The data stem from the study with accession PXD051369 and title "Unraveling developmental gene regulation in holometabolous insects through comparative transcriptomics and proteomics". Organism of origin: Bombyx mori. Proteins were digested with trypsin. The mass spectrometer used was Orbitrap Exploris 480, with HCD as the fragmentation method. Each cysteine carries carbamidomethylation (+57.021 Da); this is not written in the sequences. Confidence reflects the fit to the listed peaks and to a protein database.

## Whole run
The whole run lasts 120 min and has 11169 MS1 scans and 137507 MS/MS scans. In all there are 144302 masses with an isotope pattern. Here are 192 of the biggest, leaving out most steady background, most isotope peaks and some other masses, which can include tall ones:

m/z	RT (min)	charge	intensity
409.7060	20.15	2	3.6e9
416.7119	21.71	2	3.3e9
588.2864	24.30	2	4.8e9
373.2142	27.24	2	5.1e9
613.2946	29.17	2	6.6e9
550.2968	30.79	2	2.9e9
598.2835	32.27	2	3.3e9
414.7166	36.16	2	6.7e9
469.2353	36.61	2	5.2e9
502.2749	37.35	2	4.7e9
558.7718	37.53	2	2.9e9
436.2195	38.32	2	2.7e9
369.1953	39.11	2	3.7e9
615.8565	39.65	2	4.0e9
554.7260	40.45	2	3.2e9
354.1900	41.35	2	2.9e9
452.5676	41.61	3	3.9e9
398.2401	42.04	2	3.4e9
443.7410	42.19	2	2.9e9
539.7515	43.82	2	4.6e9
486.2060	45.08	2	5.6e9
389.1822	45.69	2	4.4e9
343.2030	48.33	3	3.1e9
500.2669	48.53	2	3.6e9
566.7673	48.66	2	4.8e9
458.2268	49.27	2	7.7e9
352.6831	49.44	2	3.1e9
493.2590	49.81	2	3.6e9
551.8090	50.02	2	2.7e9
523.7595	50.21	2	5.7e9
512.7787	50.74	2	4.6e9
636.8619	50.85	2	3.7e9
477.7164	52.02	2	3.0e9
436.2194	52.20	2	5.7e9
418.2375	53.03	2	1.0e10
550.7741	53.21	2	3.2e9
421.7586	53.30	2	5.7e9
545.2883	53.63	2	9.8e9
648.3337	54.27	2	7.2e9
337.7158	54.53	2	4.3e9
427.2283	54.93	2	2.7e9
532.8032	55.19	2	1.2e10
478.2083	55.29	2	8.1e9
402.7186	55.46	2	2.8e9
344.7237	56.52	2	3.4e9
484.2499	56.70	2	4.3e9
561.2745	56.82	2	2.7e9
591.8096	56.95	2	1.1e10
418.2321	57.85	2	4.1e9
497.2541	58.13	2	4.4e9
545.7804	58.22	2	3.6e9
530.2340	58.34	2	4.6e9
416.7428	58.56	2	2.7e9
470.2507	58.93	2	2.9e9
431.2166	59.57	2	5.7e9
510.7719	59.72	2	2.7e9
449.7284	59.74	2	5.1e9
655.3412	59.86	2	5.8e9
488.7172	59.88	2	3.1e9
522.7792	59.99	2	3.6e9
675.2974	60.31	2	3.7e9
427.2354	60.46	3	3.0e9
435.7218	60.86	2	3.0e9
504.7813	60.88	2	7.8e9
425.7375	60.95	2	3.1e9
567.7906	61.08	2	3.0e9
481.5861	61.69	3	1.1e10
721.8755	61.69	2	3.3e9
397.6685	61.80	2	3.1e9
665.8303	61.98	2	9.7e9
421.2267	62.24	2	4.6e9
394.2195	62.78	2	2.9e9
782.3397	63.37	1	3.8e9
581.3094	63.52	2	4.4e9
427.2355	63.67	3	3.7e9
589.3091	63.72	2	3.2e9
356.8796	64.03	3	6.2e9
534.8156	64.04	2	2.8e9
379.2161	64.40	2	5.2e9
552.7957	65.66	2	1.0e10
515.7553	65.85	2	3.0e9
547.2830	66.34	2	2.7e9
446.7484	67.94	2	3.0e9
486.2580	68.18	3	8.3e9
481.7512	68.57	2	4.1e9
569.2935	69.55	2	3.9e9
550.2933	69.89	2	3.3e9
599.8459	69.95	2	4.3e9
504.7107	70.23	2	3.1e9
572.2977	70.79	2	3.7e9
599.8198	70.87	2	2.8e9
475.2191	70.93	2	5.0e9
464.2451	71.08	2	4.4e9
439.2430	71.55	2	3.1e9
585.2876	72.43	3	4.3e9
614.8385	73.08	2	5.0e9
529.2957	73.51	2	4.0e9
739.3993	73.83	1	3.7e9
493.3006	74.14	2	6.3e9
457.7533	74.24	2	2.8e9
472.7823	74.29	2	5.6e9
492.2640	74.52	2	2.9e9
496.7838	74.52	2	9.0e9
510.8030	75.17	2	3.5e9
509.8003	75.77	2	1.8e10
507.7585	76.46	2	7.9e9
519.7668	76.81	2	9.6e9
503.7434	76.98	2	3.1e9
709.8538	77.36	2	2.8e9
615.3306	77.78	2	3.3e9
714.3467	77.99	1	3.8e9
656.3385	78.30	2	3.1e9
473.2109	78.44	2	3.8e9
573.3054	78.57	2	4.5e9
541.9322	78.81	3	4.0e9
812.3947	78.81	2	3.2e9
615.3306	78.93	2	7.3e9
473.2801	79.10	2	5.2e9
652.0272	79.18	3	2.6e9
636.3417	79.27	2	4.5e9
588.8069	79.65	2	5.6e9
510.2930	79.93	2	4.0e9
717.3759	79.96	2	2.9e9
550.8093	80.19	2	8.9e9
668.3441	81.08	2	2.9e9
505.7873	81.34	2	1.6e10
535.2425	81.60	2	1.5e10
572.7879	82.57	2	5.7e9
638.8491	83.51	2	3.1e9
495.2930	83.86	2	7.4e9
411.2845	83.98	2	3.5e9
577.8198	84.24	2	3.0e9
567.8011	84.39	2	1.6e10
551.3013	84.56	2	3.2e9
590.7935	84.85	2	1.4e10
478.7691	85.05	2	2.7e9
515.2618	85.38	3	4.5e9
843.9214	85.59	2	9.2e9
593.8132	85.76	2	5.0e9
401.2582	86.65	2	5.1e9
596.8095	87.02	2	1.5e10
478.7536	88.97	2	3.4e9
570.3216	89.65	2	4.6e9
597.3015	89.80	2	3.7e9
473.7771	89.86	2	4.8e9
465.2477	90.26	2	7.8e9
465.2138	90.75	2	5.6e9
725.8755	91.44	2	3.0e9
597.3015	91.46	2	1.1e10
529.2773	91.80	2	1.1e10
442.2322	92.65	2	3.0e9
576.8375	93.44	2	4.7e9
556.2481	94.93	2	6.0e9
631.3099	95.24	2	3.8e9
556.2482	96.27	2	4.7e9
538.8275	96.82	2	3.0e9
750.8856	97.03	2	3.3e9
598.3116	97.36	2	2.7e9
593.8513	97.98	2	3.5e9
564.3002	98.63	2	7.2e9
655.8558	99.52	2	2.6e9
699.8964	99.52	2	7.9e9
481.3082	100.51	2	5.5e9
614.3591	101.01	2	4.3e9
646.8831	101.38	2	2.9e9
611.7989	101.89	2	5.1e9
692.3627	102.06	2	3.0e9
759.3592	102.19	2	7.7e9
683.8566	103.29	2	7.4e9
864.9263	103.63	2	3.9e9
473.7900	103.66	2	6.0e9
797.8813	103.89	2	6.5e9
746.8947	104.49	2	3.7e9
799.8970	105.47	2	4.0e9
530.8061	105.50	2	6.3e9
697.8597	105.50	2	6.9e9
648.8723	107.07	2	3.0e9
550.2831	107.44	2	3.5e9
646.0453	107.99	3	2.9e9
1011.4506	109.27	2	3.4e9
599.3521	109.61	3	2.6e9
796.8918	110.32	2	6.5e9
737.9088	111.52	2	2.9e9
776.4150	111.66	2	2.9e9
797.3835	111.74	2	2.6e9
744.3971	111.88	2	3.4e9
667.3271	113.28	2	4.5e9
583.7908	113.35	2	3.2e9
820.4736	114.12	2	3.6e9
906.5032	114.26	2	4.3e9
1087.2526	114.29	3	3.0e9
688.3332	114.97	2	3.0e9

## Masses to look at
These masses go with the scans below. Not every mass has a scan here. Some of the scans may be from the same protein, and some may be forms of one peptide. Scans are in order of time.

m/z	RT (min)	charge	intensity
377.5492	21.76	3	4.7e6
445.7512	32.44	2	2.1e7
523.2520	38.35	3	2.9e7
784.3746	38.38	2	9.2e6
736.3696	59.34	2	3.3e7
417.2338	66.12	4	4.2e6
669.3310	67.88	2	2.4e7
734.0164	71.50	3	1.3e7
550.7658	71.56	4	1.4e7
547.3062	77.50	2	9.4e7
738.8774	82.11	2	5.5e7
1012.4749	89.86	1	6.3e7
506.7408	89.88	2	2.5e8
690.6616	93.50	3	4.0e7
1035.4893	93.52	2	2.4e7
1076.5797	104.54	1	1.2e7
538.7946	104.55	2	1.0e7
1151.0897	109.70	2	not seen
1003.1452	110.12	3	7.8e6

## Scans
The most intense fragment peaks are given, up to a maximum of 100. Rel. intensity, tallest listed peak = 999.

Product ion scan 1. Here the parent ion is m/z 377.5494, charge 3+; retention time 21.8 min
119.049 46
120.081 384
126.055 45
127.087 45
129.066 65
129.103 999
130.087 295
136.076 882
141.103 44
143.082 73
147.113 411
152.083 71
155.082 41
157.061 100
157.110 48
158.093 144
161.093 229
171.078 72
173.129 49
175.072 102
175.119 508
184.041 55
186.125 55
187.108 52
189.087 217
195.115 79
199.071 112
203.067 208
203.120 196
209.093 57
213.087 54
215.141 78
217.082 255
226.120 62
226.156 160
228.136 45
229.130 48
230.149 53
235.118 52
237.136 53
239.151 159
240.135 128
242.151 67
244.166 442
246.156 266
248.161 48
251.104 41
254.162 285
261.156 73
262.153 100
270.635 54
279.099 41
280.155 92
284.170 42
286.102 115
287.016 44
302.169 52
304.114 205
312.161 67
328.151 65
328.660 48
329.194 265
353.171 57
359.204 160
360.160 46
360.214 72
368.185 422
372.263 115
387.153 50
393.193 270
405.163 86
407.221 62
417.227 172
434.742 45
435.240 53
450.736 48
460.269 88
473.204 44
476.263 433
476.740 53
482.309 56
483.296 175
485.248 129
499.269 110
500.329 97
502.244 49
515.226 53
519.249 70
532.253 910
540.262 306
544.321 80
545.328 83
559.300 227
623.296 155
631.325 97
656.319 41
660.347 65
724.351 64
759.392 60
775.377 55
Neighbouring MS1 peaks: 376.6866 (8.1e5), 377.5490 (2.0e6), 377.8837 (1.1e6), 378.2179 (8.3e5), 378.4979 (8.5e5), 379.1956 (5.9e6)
Peaks accounted for:
y1 147.113
y2 244.166
y3 372.263
y4 500.329
b2 254.162
b3 417.227
b4 532.253
b5 631.325
b6 759.392
y1-H2O 129.103
y1-NH3 130.087
y2-H2O 226.156
y4-H2O 482.309
y4-NH3 483.296
y4-NH3++ 242.151
b2-NH3 237.136
b4-NH3 515.226
b7-H2O++ 435.240
imm(Y) 136.076
Proposed sequence: RPYDVQKPK (0.99)
From: E1 ubiquitin-activating enzyme (A0A8R2AJ07)

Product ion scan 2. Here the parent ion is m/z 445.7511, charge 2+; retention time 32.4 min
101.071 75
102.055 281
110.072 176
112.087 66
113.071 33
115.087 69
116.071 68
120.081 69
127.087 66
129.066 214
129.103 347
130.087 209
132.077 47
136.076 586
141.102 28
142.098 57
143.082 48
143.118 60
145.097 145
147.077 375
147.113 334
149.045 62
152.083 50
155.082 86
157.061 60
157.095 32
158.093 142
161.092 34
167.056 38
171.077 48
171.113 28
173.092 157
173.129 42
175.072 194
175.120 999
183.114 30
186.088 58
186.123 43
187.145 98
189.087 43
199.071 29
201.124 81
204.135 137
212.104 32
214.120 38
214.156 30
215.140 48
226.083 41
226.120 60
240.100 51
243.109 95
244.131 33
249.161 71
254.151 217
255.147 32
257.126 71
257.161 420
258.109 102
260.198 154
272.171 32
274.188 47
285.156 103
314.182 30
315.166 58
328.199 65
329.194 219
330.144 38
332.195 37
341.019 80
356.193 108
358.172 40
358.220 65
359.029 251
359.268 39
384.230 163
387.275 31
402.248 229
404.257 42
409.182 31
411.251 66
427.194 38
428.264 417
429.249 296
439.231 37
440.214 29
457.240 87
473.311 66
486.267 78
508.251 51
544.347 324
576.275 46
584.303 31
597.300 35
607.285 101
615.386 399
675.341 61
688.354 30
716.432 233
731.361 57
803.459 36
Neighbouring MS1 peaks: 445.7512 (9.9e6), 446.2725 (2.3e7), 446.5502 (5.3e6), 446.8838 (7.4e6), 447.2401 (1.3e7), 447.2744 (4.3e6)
Peaks accounted for:
y1 147.113
y2 260.198
y3 359.268
y4 473.311
y5 544.347
y6 615.386
y7 716.432
y8 803.459
b2 175.072
y1-H2O 129.103
y1-NH3 130.087
b2-H2O 157.061
b3-H2O 258.109
a2 147.077
internal-TAA-H2O 226.120
internal-TAA 244.131
internal-AAN 257.126
internal-ANV 285.156
internal-AANV 356.193
internal-TAAN 358.172
Proposed sequence: SSTAANVIK (0.99)
From: E1 ubiquitin-activating enzyme (A0A8R2AJ07)

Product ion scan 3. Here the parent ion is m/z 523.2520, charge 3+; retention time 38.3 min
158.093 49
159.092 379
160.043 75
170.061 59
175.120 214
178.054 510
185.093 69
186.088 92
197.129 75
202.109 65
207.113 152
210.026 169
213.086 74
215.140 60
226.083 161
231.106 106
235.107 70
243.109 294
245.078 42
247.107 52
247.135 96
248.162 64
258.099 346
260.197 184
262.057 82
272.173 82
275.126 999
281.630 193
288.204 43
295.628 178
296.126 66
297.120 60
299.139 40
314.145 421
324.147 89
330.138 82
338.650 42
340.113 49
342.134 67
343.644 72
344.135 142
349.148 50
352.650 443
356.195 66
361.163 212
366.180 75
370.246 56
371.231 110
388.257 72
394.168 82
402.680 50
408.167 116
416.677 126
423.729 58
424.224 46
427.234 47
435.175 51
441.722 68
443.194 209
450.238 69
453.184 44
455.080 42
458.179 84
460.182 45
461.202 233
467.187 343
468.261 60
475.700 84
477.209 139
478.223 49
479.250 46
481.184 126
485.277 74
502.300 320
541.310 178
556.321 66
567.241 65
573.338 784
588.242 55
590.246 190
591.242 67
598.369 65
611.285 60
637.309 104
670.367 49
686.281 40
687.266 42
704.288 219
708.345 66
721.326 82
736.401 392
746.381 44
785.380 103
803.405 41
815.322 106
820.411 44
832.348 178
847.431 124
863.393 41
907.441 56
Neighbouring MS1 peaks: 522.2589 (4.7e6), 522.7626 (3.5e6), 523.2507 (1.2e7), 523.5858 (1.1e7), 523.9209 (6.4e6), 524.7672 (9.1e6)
Peaks accounted for:
y2 260.197
y3 388.257
y4 502.300
y5 573.338
y6 736.401
b2 275.126
b3 461.202
b3++ 231.106
b4 590.246
b4++ 295.628
b5 704.288
b5++ 352.650
b6 832.348
b6++ 416.677
y3-H2O 370.246
y3-NH3 371.231
y4-NH3 485.277
y7-NH3 847.431
y7-NH3++ 424.224
b3-H2O 443.194
b5-H2O 686.281
b5-NH3 687.266
b5-H2O++ 343.644
b5-NH3++ 344.135
b6-NH3 815.322
b6-NH3++ 408.167
internal-AN-CO 158.093
internal-AN 186.088
internal-YA-CO 207.113
internal-YA 235.107
internal-NQ 243.109
internal-ANQ 314.145
internal-HW 324.147
internal-NQI 356.195
internal-ANQI 427.234
internal-NQYA 477.209
imm(W) 159.092
Proposed sequence: HHWENQYANQIK (0.99)
From: E1 ubiquitin-activating enzyme (A0A8R2AJ07)

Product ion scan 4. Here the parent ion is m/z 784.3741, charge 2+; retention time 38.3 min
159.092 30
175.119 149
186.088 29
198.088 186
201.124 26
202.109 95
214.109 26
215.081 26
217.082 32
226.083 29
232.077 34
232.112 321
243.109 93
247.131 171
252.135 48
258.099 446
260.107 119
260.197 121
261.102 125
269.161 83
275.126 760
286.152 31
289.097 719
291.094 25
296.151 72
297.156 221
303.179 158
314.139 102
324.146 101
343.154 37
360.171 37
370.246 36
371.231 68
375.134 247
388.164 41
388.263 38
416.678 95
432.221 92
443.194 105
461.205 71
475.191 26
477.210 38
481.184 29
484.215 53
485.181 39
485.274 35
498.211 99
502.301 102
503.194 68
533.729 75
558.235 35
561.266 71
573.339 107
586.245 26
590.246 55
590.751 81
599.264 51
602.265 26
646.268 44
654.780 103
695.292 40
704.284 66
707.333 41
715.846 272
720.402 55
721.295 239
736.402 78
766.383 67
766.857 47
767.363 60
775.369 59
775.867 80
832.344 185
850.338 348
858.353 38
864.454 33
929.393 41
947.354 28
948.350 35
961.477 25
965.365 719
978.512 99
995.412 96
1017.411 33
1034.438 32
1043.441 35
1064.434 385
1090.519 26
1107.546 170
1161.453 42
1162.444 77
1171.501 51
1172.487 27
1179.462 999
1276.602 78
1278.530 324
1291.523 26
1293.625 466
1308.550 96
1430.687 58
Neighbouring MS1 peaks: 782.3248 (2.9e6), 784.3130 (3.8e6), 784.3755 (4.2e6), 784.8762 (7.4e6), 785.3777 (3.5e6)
The same neutral mass as scan 3, in a different charge state and at about the same time. Shared peaks include scan 3's b4, b5, b6, b6++, y2, y4, y5 and y6.
Peaks accounted for:
y2 260.197
y4 502.301
y5 573.339
y6 736.402
y7 864.454
y8 978.512
y9 1107.546
y10 1293.625
y11 1430.687
y11++ 715.846
b2 275.126
b3 461.205
b4 590.246
b5 704.284
b6 832.344
b6++ 416.678
b7 995.412
b7++ 498.211
b8++ 533.729
b9++ 590.751
b10 1308.550
b10++ 654.780
y3-H2O 370.246
y3-NH3 371.231
y4-NH3 485.274
y8-NH3 961.477
y9-NH3 1090.519
y10-NH3 1276.602
y11-NH3++ 707.333
b3-H2O 443.194
b10-NH3 1291.523
b10-NH3++ 646.268
a2 247.131
precursor-H2O++ 775.369
precursor-NH3++ 775.867
internal-NQYA 477.210
internal-WENQ 558.235
imm(W) 159.092
Proposed sequence: HHWENQYANQIK (0.99)
From: E1 ubiquitin-activating enzyme (A0A8R2AJ07)
Looks chimeric with: GACVDVDECEEQR, 2+, precursor 783.81. Ions: y1 175.119, b3 289.097, y2 303.179, b4 388.164, y3 432.221, b5 503.194, y4 561.266, b6 602.265, y5 721.295, y6 850.338, y7 965.365, y8 1064.434, y9 1179.462, y10 1278.530

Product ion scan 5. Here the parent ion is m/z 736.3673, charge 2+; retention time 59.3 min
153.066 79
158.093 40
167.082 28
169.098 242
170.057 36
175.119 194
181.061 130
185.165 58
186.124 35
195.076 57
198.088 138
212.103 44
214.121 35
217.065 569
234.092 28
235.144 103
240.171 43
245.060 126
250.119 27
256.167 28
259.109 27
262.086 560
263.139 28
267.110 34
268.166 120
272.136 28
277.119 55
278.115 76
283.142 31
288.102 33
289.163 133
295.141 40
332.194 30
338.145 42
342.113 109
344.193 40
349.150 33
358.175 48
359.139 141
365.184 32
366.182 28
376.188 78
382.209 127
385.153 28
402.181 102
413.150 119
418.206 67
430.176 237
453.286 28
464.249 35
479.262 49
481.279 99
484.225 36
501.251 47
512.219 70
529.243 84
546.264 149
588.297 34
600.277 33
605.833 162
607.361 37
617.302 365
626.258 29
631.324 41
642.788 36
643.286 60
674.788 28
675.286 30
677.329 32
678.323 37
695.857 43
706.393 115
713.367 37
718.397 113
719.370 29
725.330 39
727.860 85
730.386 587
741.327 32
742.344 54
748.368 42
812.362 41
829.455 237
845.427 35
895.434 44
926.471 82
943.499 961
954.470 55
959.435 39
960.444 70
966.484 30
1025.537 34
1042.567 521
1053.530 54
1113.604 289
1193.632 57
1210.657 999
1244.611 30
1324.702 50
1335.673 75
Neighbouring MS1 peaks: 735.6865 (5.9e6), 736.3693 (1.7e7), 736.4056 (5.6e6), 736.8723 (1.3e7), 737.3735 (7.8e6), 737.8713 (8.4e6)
Peaks accounted for:
y1 175.119
y2 289.163
y3 418.206
y4 546.264
y5 617.302
y6 730.386
y7 829.455
y8 943.499
y9 1042.567
y10 1113.604
y11 1210.657
y11++ 605.833
y12 1324.702
b2 262.086
b3 359.139
b4 430.176
b5 529.243
b6 643.286
b9 926.471
y1-NH3 158.093
y2-NH3 272.136
y5-NH3 600.277
y9-NH3 1025.537
y11-NH3 1193.632
b2-CH4SO 198.088
b2-NH3 245.060
b3-CH4SO 295.141
b3-NH3 342.113
b4-NH3 413.150
b5-NH3 512.219
b6-NH3 626.258
b7-NH3 725.330
a2 234.092
a4 402.181
a5 501.251
precursor-NH3++ 727.860
internal-PA 169.098
internal-VN-CO 186.124
internal-NP 212.103
internal-VN 214.121
internal-PAV 268.166
internal-NPA 283.142
internal-NPAV 382.209
internal-PAVNV 481.279
Proposed sequence: M[+15.9949]NPAVNVLAQENR (0.99)
From: E1 ubiquitin-activating enzyme (A0A8R2AJ07)

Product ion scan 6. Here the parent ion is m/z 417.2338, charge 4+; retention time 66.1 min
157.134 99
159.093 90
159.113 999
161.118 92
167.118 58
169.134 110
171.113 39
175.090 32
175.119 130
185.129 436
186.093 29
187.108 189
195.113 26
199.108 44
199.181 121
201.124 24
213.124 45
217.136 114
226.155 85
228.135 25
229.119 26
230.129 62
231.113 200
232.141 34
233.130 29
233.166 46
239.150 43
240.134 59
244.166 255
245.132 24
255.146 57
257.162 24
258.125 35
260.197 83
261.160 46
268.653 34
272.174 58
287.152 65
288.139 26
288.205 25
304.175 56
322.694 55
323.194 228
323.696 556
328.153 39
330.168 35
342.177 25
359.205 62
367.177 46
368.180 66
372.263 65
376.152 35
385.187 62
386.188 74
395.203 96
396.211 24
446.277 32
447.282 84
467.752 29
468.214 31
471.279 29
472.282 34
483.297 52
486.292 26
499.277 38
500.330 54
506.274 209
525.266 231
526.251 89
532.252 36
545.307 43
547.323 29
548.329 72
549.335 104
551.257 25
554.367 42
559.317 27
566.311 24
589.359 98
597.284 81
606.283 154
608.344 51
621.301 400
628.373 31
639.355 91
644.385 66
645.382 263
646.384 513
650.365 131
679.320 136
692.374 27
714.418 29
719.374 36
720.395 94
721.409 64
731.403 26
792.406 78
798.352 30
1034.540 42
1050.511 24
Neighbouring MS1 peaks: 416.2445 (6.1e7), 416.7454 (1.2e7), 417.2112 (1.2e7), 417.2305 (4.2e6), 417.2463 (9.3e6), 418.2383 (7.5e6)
Peaks accounted for:
y2 244.166
y3 372.263
y6 714.418
y10++ 639.355
y2-H2O 226.155
y4-NH3 483.297
b2-H2O 258.125
b7-H2O++ 467.752
b8-NH3 1050.511
b8-H2O++ 525.266
Proposed sequence: QFLFRPYDVQKPK (0.90)
From: E1 ubiquitin-activating enzyme (A0A8R2AJ07)

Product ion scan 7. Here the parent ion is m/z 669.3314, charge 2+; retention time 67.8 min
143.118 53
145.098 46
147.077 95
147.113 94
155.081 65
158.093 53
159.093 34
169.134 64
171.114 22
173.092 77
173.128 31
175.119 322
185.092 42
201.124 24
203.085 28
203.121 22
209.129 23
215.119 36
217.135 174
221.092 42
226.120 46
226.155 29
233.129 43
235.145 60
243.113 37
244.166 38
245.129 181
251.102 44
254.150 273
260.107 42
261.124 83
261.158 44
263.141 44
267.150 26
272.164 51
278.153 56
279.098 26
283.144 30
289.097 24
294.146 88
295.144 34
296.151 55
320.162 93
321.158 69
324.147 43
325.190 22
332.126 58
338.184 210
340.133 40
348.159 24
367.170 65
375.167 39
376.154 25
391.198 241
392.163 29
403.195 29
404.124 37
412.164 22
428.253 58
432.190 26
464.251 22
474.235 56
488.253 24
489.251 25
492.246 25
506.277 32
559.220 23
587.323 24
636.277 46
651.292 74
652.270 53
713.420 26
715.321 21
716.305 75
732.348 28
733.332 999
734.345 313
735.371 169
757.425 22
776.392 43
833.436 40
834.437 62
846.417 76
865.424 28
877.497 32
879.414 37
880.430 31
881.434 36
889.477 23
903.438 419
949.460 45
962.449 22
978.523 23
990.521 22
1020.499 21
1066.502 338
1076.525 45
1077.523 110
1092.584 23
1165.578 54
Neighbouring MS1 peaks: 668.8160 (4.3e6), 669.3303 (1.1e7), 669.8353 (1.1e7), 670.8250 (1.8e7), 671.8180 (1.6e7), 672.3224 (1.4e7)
Peaks accounted for:
y1 175.119
y5 636.277
y6 733.332
y6++ 367.170
y7 846.417
y8 903.438
y9 1066.502
y10 1165.578
b2 173.092
b3 272.164
b5 492.246
y1-NH3 158.093
y6-H2O 715.321
y6-NH3 716.305
b2-H2O 155.081
b3-H2O 254.150
b5-H2O 474.235
b6-H2O 587.323
a2 145.098
a3 244.166
a5 464.251
internal-GI-CO 143.118
internal-GI 171.114
internal-TV-CO 173.128
internal-PS 185.092
internal-TV 201.124
internal-YG 221.092
internal-VY-CO 235.145
internal-CV 260.107
internal-VY 263.141
internal-VYG 320.162
internal-PSCVD 559.220
Proposed sequence: ATVYGIPSCVDR (0.99)
From: E1 ubiquitin-activating enzyme (A0A8R2AJ07)

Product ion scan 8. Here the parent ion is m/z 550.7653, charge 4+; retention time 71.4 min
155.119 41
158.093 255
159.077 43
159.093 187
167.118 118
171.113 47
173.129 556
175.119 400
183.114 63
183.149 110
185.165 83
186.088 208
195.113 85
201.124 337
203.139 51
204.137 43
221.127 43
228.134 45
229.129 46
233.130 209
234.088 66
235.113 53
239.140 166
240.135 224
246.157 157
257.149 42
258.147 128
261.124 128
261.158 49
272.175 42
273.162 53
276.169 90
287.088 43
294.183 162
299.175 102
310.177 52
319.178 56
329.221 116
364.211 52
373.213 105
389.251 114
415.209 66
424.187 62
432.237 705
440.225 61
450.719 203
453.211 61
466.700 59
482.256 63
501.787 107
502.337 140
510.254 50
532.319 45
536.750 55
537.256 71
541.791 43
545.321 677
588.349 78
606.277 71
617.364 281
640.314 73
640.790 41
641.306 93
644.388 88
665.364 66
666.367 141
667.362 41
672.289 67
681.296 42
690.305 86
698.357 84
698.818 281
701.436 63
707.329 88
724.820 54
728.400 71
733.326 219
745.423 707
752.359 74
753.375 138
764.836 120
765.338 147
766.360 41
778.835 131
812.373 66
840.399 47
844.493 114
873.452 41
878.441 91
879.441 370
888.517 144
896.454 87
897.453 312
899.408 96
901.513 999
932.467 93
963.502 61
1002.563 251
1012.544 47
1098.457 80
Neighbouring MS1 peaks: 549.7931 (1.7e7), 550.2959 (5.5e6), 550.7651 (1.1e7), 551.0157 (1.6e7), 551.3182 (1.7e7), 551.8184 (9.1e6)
Peaks accounted for:
y1 175.119
y2 246.157
y3 432.237
y4 545.321
y4++ 273.162
y5 644.388
b2 186.088
b3 299.175
b6 698.357
b8 932.467
b9++ 510.254
b11++ 641.306
b12++ 698.818
b13++ 778.835
y2-NH3 229.129
y3-NH3 415.209
b12-NH3++ 690.305
a2 158.093
imm(W) 159.093
Proposed sequence: NAINERPHSFDDCVIWAR (0.99)
From: E1 ubiquitin-activating enzyme (A0A8R2AJ07)
Looks chimeric with: VTGVQDILTR, 2+, precursor 551.32. Ions: b2 201.124, b3 258.147, y2 276.169, y3 389.251, y4 502.337, y5 617.364, y6 745.423, y7 844.493, y8 901.513, y9 1002.563

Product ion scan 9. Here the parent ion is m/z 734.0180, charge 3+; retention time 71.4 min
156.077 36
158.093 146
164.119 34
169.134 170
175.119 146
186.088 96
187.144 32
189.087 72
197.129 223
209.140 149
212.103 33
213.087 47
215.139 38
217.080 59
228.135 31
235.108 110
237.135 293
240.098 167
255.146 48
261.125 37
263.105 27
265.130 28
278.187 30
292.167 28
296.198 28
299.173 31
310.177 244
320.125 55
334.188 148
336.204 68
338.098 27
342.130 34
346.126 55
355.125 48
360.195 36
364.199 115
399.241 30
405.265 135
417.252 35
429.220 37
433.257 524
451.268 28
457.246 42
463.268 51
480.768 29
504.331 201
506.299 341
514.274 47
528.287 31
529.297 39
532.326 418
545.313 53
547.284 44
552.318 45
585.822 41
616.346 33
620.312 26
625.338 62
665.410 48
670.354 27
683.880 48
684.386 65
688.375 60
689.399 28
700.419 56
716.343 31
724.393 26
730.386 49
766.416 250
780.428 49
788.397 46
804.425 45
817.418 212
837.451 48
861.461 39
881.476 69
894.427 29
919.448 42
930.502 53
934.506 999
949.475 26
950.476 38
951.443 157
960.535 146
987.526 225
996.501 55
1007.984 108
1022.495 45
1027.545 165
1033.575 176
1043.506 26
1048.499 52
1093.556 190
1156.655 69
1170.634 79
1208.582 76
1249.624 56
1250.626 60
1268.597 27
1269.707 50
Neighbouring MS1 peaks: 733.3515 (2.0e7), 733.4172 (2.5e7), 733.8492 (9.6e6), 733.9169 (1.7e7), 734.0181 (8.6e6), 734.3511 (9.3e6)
Same neutral mass as scan 8, in a different charge state and at about the same time. Shared peaks include scan 8's b2, b3 and y1.
Peaks accounted for:
y1 175.119
y6 804.425
y7 919.448
y14++ 894.427
y15++ 951.443
y16++ 1007.984
y17++ 1043.506
b2 186.088
b3 299.173
a2 158.093
Proposed sequence: NAINERPHSFDDCVIWAR (0.90)
From: E1 ubiquitin-activating enzyme (A0A8R2AJ07)
Looks chimeric with: VPVHVPAPYPVYK, 2+, precursor 733.41. Ions: b2 197.129, b3 296.198, y2 310.177, b4 433.257, y4 506.299, b5 532.326, b7 700.419, y6 766.416, y7 837.451, y8 934.506, b9 960.535, y9 1033.575, b11 1156.655, y10 1170.634, y11 1269.707

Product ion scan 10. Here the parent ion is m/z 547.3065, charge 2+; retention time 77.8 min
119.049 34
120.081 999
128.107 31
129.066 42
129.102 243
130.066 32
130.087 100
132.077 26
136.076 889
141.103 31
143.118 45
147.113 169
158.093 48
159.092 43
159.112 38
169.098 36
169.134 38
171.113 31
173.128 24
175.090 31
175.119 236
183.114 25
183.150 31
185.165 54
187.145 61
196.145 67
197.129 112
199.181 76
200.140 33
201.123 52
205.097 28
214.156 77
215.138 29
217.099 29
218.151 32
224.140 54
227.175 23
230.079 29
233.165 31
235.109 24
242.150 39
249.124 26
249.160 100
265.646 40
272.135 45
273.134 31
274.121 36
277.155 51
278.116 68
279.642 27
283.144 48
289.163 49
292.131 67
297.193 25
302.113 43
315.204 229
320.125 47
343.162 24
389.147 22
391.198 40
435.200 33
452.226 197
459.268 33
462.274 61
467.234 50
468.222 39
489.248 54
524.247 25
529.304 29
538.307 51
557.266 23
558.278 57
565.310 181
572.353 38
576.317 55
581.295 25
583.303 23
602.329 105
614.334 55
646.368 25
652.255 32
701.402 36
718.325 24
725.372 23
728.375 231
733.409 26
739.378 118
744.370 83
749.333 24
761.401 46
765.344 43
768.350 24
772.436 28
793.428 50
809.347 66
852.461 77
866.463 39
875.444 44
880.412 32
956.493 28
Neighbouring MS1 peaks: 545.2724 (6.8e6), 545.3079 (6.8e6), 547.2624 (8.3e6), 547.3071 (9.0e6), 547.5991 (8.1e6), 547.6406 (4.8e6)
Peaks accounted for:
y1 147.113
y2 218.151
y3 315.204
y4 462.274
y5 576.317
y6 739.378
y7 852.461
b2 242.150
y1-H2O 129.102
y1-NH3 130.087
y2-H2O 200.140
y2-NH3 201.123
y3-H2O 297.193
b2-H2O 224.140
b5-H2O 614.334
b6-H2O 761.401
a2 214.156
precursor-H2O++ 538.307
internal-PA-CO 141.103
internal-PA 169.098
internal-LL-CO 199.181
internal-LL 227.175
internal-LY-CO 249.160
internal-LY 277.155
internal-YN 278.116
internal-LYN 391.198
imm(F) 120.081
imm(Y) 136.076
Proposed sequence: QLLYNFPAK (0.99)
From: E1 ubiquitin-activating enzyme (A0A8R2AJ07)

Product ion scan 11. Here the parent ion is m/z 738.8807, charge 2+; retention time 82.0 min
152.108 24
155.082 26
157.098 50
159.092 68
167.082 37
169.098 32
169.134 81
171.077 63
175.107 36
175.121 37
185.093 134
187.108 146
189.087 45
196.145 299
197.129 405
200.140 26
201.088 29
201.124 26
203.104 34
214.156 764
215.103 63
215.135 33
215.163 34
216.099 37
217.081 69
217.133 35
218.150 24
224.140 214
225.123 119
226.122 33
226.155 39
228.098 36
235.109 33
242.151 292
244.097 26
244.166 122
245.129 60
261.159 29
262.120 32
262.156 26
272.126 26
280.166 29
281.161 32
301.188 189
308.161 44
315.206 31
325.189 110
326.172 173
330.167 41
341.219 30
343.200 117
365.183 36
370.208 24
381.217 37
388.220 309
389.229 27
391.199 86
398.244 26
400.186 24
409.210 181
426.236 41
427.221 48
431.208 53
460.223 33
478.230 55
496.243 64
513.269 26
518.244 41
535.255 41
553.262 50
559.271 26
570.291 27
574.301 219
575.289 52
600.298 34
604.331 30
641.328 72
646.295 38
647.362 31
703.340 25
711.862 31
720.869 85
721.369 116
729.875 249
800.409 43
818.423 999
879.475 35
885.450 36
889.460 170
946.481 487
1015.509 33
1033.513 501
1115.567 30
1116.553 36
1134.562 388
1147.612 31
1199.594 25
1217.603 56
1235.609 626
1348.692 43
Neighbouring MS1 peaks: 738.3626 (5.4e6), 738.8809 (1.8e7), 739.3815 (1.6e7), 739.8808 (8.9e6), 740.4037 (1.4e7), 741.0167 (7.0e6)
Peaks accounted for:
y2 244.166
y3 301.188
y4 388.220
y5 574.301
y6 721.369
y7 818.423
y8 889.460
y9 946.481
y10 1033.513
y11 1134.562
y12 1235.609
y13 1348.692
b2 242.151
b3 343.200
y2-H2O 226.155
y4-H2O 370.208
y7-H2O 800.409
y10-H2O 1015.509
y11-H2O 1116.553
y11-NH3++ 559.271
y12-H2O 1217.603
b2-H2O 224.140
b2-NH3 225.123
b3-H2O 325.189
b3-NH3 326.172
b4-H2O 426.236
b4-NH3 427.221
b5-H2O 513.269
b6-H2O 570.291
b7-H2O 641.328
b9-H2O 885.450
a2 214.156
a3 315.206
precursor-H2O++ 729.875
internal-GP 155.082
internal-AP 169.098
internal-TS-H2O 171.077
internal-TT-CO 175.107
internal-TT-H2O 185.093
internal-TS 189.087
internal-TT 203.104
internal-SGA 216.099
internal-PF-CO 217.133
internal-GAP 226.122
internal-PF 245.129
internal-PFW 431.208
internal-PFWS 518.244
imm(W) 159.092
Proposed sequence: QLTTSGAPFWSGPK (0.99)
From: E1 ubiquitin-activating enzyme (A0A8R2AJ07)

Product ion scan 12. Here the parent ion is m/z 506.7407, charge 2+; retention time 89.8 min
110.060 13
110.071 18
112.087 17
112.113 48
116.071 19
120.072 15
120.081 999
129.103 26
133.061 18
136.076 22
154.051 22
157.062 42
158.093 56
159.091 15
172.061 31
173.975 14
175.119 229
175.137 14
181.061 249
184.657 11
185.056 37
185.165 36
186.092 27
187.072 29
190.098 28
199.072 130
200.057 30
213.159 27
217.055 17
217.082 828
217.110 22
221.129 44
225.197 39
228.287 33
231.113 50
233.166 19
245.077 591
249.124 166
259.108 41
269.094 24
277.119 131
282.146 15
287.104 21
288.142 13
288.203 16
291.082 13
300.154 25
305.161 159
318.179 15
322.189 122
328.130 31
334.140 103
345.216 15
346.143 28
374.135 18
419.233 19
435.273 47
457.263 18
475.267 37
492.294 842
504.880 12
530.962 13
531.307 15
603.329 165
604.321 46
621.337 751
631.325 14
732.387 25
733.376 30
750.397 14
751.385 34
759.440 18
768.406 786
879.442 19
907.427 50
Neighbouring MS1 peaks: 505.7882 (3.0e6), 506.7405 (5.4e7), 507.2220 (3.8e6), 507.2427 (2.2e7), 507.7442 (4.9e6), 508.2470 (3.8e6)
Peaks accounted for:
y1 175.119
y2 322.189
y3 435.273
y4 492.294
y5 621.337
y6 768.406
b2 245.077
y1-NH3 158.093
y2-NH3 305.161
y4-NH3 475.267
y5-H2O 603.329
y6-H2O 750.397
y6-NH3 751.385
y7-H2O 879.442
b3-H2O 374.135
a2 217.082
internal-EG 187.072
internal-EF-CO 249.124
internal-EF-H2O 259.108
internal-EF 277.119
internal-EGL-H2O 282.146
internal-EGL 300.154
internal-FEG 334.140
imm(R-NH3) 112.087
imm(F) 120.081
Proposed sequence: DEFEGLFR (0.99)
From: E1 ubiquitin-activating enzyme (A0A8R2AJ07)

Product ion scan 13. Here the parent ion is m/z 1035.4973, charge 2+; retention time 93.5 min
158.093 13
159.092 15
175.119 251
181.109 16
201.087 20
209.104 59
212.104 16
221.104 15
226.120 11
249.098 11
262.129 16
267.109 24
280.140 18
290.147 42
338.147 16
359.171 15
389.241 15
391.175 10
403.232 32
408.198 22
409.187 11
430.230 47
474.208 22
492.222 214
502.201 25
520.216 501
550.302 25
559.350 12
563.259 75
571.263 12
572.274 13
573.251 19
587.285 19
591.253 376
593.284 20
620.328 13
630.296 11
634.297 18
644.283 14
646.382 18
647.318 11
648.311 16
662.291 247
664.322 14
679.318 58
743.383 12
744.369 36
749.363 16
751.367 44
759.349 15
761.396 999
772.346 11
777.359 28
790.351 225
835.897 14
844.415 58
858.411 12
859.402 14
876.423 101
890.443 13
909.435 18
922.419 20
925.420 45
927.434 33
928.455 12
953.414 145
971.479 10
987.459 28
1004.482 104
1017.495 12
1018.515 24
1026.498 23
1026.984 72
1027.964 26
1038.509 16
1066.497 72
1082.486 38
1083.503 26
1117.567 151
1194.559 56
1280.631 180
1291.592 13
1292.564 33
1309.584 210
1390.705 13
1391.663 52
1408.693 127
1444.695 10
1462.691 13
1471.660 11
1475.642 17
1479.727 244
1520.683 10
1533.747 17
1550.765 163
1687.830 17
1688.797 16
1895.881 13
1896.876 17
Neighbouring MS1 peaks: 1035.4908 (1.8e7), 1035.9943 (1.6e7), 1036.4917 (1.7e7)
Peaks accounted for:
y1 175.119
y2 290.147
y3 403.232
y4 550.302
y6 761.396
y7 876.423
y8 1004.482
y9 1117.567
y10 1280.631
y11 1408.693
y12 1479.727
y13 1550.765
y14 1687.830
y14++ 844.415
b5 520.216
b6 591.253
b7 662.291
b8 790.351
b9 953.414
b10 1066.497
b11 1194.559
b12 1309.584
b14 1520.683
y1-NH3 158.093
y5-NH3 647.318
y6-H2O 743.383
y6-NH3 744.369
y7-H2O 858.411
y7-NH3 859.402
y8-NH3 987.459
y11-NH3 1391.663
y12-NH3 1462.691
y13-NH3 1533.747
y14-NH3++ 835.897
b5-H2O 502.201
b7-H2O 644.283
b8-H2O 772.346
b12-NH3 1292.564
a3 226.120
a5 492.222
a6 563.259
a7 634.297
a9 925.420
a10 1038.509
precursor-NH3++ 1026.984
internal-HA-CO 181.109
internal-AE 201.087
internal-HA 209.104
internal-PN 212.104
internal-EH-H2O 249.098
internal-EH 267.109
internal-HAA 280.140
internal-AEH 338.147
internal-PNF 359.171
internal-HAAQ 408.198
internal-AAEH 409.187
internal-PNFLD 587.285
Proposed sequence: [-17.0265]-QAAEHAAQYLQDPNFLDR (0.90)
From: E1 ubiquitin-activating enzyme (A0A8R2AJ07)

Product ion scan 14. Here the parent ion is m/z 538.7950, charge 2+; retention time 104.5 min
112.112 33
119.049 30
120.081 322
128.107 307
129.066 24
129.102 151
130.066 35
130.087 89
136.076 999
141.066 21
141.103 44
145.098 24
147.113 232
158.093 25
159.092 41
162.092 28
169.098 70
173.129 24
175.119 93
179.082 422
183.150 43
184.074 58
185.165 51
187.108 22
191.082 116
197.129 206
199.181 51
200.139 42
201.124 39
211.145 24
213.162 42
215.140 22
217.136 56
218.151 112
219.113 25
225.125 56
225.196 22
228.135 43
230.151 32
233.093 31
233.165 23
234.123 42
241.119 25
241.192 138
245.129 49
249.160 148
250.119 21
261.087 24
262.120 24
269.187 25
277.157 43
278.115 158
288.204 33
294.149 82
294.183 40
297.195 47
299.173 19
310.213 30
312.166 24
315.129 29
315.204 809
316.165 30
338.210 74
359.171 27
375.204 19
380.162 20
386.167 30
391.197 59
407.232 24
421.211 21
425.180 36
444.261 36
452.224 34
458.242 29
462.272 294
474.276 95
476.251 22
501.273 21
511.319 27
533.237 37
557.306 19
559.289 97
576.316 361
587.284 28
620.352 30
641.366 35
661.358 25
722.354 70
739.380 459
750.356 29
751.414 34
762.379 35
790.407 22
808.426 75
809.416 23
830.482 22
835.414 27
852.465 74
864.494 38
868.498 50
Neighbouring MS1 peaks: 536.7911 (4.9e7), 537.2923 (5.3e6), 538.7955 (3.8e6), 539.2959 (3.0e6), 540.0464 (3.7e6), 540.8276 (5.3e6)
Compared with scan 10, the neutral mass is about 17.02 Da lighter. Recurring here: that scan's y1, y2, y3, y4, y5, y6 and y7. Shifted by that mass: scan 10's b2 to 225.125.
Peaks accounted for:
y1 147.113
y2 218.151
y3 315.204
y4 462.272
y5 576.316
y6 739.380
y7 852.465
b2 225.125
b3 338.210
b4 501.273
b6 762.379
y1-H2O 129.102
y1-NH3 130.087
y2-H2O 200.139
y2-NH3 201.124
y3-H2O 297.195
y4-H2O 444.261
y5-NH3 559.289
y6-NH3 722.354
a2 197.129
a3 310.213
internal-PA-CO 141.103
internal-PA 169.098
internal-FP-CO 217.136
internal-NF-CO 234.123
internal-FP 245.129
internal-LY-CO 249.160
internal-YN-CO 250.119
internal-NF 262.120
internal-LY 277.157
internal-YN 278.115
internal-FPA 316.165
internal-NFP 359.171
internal-LYN 391.197
internal-YNF 425.180
imm(F) 120.081
imm(Y) 136.076
Proposed sequence: [-17.0265]-QLLYNFPAK (0.99)
From: E1 ubiquitin-activating enzyme (A0A8R2AJ07)

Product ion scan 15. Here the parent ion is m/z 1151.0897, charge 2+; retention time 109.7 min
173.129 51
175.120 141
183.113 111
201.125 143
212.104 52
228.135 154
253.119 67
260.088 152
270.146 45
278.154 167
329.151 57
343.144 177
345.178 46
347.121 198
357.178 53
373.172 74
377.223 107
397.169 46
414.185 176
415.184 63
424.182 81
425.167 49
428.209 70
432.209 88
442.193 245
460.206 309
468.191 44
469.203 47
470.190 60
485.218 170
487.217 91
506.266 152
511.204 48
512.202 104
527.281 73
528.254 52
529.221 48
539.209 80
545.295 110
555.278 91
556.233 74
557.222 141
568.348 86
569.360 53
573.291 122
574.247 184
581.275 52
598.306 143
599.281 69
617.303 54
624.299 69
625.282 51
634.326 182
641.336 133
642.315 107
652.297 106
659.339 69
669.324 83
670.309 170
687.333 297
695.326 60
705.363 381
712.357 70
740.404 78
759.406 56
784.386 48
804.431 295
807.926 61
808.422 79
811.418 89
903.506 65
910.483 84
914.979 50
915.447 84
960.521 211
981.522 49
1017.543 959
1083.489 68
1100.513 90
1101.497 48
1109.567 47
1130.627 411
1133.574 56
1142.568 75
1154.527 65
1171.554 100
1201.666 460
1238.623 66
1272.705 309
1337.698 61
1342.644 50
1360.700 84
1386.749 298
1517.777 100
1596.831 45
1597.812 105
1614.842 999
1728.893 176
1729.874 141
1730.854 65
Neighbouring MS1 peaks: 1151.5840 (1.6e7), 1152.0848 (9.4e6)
Peaks accounted for:
y2 278.154
y3 377.223
y4 506.266
y5 634.326
y6 705.363
y7 804.431
y8 903.506
y9 960.521
y10 1017.543
y11 1130.627
y12 1201.666
y13 1272.705
y14 1386.749
y15 1517.777
y16 1614.842
y16++ 807.926
y17 1728.893
b2 201.125
b4 345.178
b5 460.206
b6 573.291
b7 687.333
b8 784.386
b11 1100.513
b12 1171.554
y5-NH3 617.303
y16-NH3 1597.812
b2-H2O 183.113
b3-H2O 270.146
b5-H2O 442.193
b6-H2O 555.278
b7-H2O 669.324
b7-NH3 670.309
b11-NH3 1083.489
b12-NH3 1154.527
a2 173.129
a5 432.209
a6 545.295
a7 659.339
precursor-NH3++ 1142.568
internal-NP 212.104
internal-LN 228.135
internal-SGD 260.088
internal-NPM 343.144
internal-SSGD 347.121
internal-QEV 357.178
internal-SGDL 373.172
internal-PMNA 414.185
internal-PMNAA 485.218
internal-PMNAAI 598.306
y16++ isotope 808.422
Proposed sequence: ISSGDLNPMNAAIGGVVAQEVMK (0.99)
From: E1 ubiquitin-activating enzyme (A0A8R2AJ07)

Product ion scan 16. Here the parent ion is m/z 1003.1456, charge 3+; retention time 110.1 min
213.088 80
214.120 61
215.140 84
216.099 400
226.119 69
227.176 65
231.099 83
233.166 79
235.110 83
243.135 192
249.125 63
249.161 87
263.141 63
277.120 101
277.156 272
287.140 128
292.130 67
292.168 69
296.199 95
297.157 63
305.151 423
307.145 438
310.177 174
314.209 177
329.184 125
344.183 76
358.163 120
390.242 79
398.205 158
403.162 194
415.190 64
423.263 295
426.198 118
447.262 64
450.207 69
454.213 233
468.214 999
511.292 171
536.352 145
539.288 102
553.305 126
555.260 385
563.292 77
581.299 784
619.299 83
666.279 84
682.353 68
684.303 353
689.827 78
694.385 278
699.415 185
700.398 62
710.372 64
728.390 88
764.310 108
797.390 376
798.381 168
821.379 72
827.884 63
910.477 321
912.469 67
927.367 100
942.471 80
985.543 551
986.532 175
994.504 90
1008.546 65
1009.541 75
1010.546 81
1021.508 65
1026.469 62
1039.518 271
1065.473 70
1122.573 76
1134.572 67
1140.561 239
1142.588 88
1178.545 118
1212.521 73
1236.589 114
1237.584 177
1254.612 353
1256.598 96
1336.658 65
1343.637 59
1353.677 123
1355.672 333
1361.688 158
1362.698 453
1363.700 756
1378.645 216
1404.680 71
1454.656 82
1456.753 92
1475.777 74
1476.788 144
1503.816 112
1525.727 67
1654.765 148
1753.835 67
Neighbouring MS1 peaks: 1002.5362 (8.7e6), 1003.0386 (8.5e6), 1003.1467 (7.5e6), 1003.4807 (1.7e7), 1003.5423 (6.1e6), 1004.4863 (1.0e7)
Peaks accounted for:
y2 307.145
y3 454.213
y4 555.260
y5 684.303
y6 797.390
y7 910.477
y8 1039.518
y9 1140.561
y10 1254.612
y11 1353.677
b3 314.209
b7 728.390
b10 1134.572
b12 1378.645
b12++ 689.827
b13 1525.727
b14 1654.765
b14++ 827.884
b15 1753.835
y8-H2O 1021.508
y10-H2O 1236.589
y10-NH3 1237.584
y10-NH3++ 619.299
y11-NH3 1336.658
b3-H2O 296.199
b7-H2O 710.372
internal-TEL 344.183
internal-LED 358.163
Proposed sequence: TVLEDGLYKDEDFEVNTELLETFCK (0.99)
From: E1 ubiquitin-activating enzyme (A0A8R2AJ07)

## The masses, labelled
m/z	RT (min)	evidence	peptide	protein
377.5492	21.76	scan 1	RPYDVQKPK	E1 ubiquitin-activating enzyme (A0A8R2AJ07)
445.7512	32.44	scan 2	SSTAANVIK	E1 ubiquitin-activating enzyme (A0A8R2AJ07)
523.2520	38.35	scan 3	HHWENQYANQIK	E1 ubiquitin-activating enzyme (A0A8R2AJ07)
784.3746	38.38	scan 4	HHWENQYANQIK	E1 ubiquitin-activating enzyme (A0A8R2AJ07)
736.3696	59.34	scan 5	M[+15.9949]NPAVNVLAQENR	E1 ubiquitin-activating enzyme (A0A8R2AJ07)
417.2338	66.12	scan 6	QFLFRPYDVQKPK	E1 ubiquitin-activating enzyme (A0A8R2AJ07)
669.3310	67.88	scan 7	ATVYGIPSCVDR	E1 ubiquitin-activating enzyme (A0A8R2AJ07)
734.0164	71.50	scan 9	NAINERPHSFDDCVIWAR	E1 ubiquitin-activating enzyme (A0A8R2AJ07)
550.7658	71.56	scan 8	NAINERPHSFDDCVIWAR	E1 ubiquitin-activating enzyme (A0A8R2AJ07)
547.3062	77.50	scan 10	QLLYNFPAK	E1 ubiquitin-activating enzyme (A0A8R2AJ07)
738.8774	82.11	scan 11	QLTTSGAPFWSGPK	E1 ubiquitin-activating enzyme (A0A8R2AJ07)
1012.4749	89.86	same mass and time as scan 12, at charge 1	DEFEGLFR	E1 ubiquitin-activating enzyme (A0A8R2AJ07)
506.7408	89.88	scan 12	DEFEGLFR	E1 ubiquitin-activating enzyme (A0A8R2AJ07)
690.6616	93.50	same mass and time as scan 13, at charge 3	[-17.0265]-QAAEHAAQYLQDPNFLDR	E1 ubiquitin-activating enzyme (A0A8R2AJ07)
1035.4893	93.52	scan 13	[-17.0265]-QAAEHAAQYLQDPNFLDR	E1 ubiquitin-activating enzyme (A0A8R2AJ07)
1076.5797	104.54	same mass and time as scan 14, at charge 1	[-17.0265]-QLLYNFPAK	E1 ubiquitin-activating enzyme (A0A8R2AJ07)
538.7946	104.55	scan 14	[-17.0265]-QLLYNFPAK	E1 ubiquitin-activating enzyme (A0A8R2AJ07)
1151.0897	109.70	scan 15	ISSGDLNPMNAAIGGVVAQEVMK	E1 ubiquitin-activating enzyme (A0A8R2AJ07)
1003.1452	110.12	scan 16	TVLEDGLYKDEDFEVNTELLETFCK	E1 ubiquitin-activating enzyme (A0A8R2AJ07)

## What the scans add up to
- Scans 1, 2, 3, 4, 5, 6, 7, 8, 9, 10, 11, 12, 13, 14, 15 and 16: 13 peptides of E1 ubiquitin-activating enzyme (A0A8R2AJ07). These scans cover residues 357-404, 508-529, 531-543, 642-667, 685-737 and 764-775 of its 1043 residues.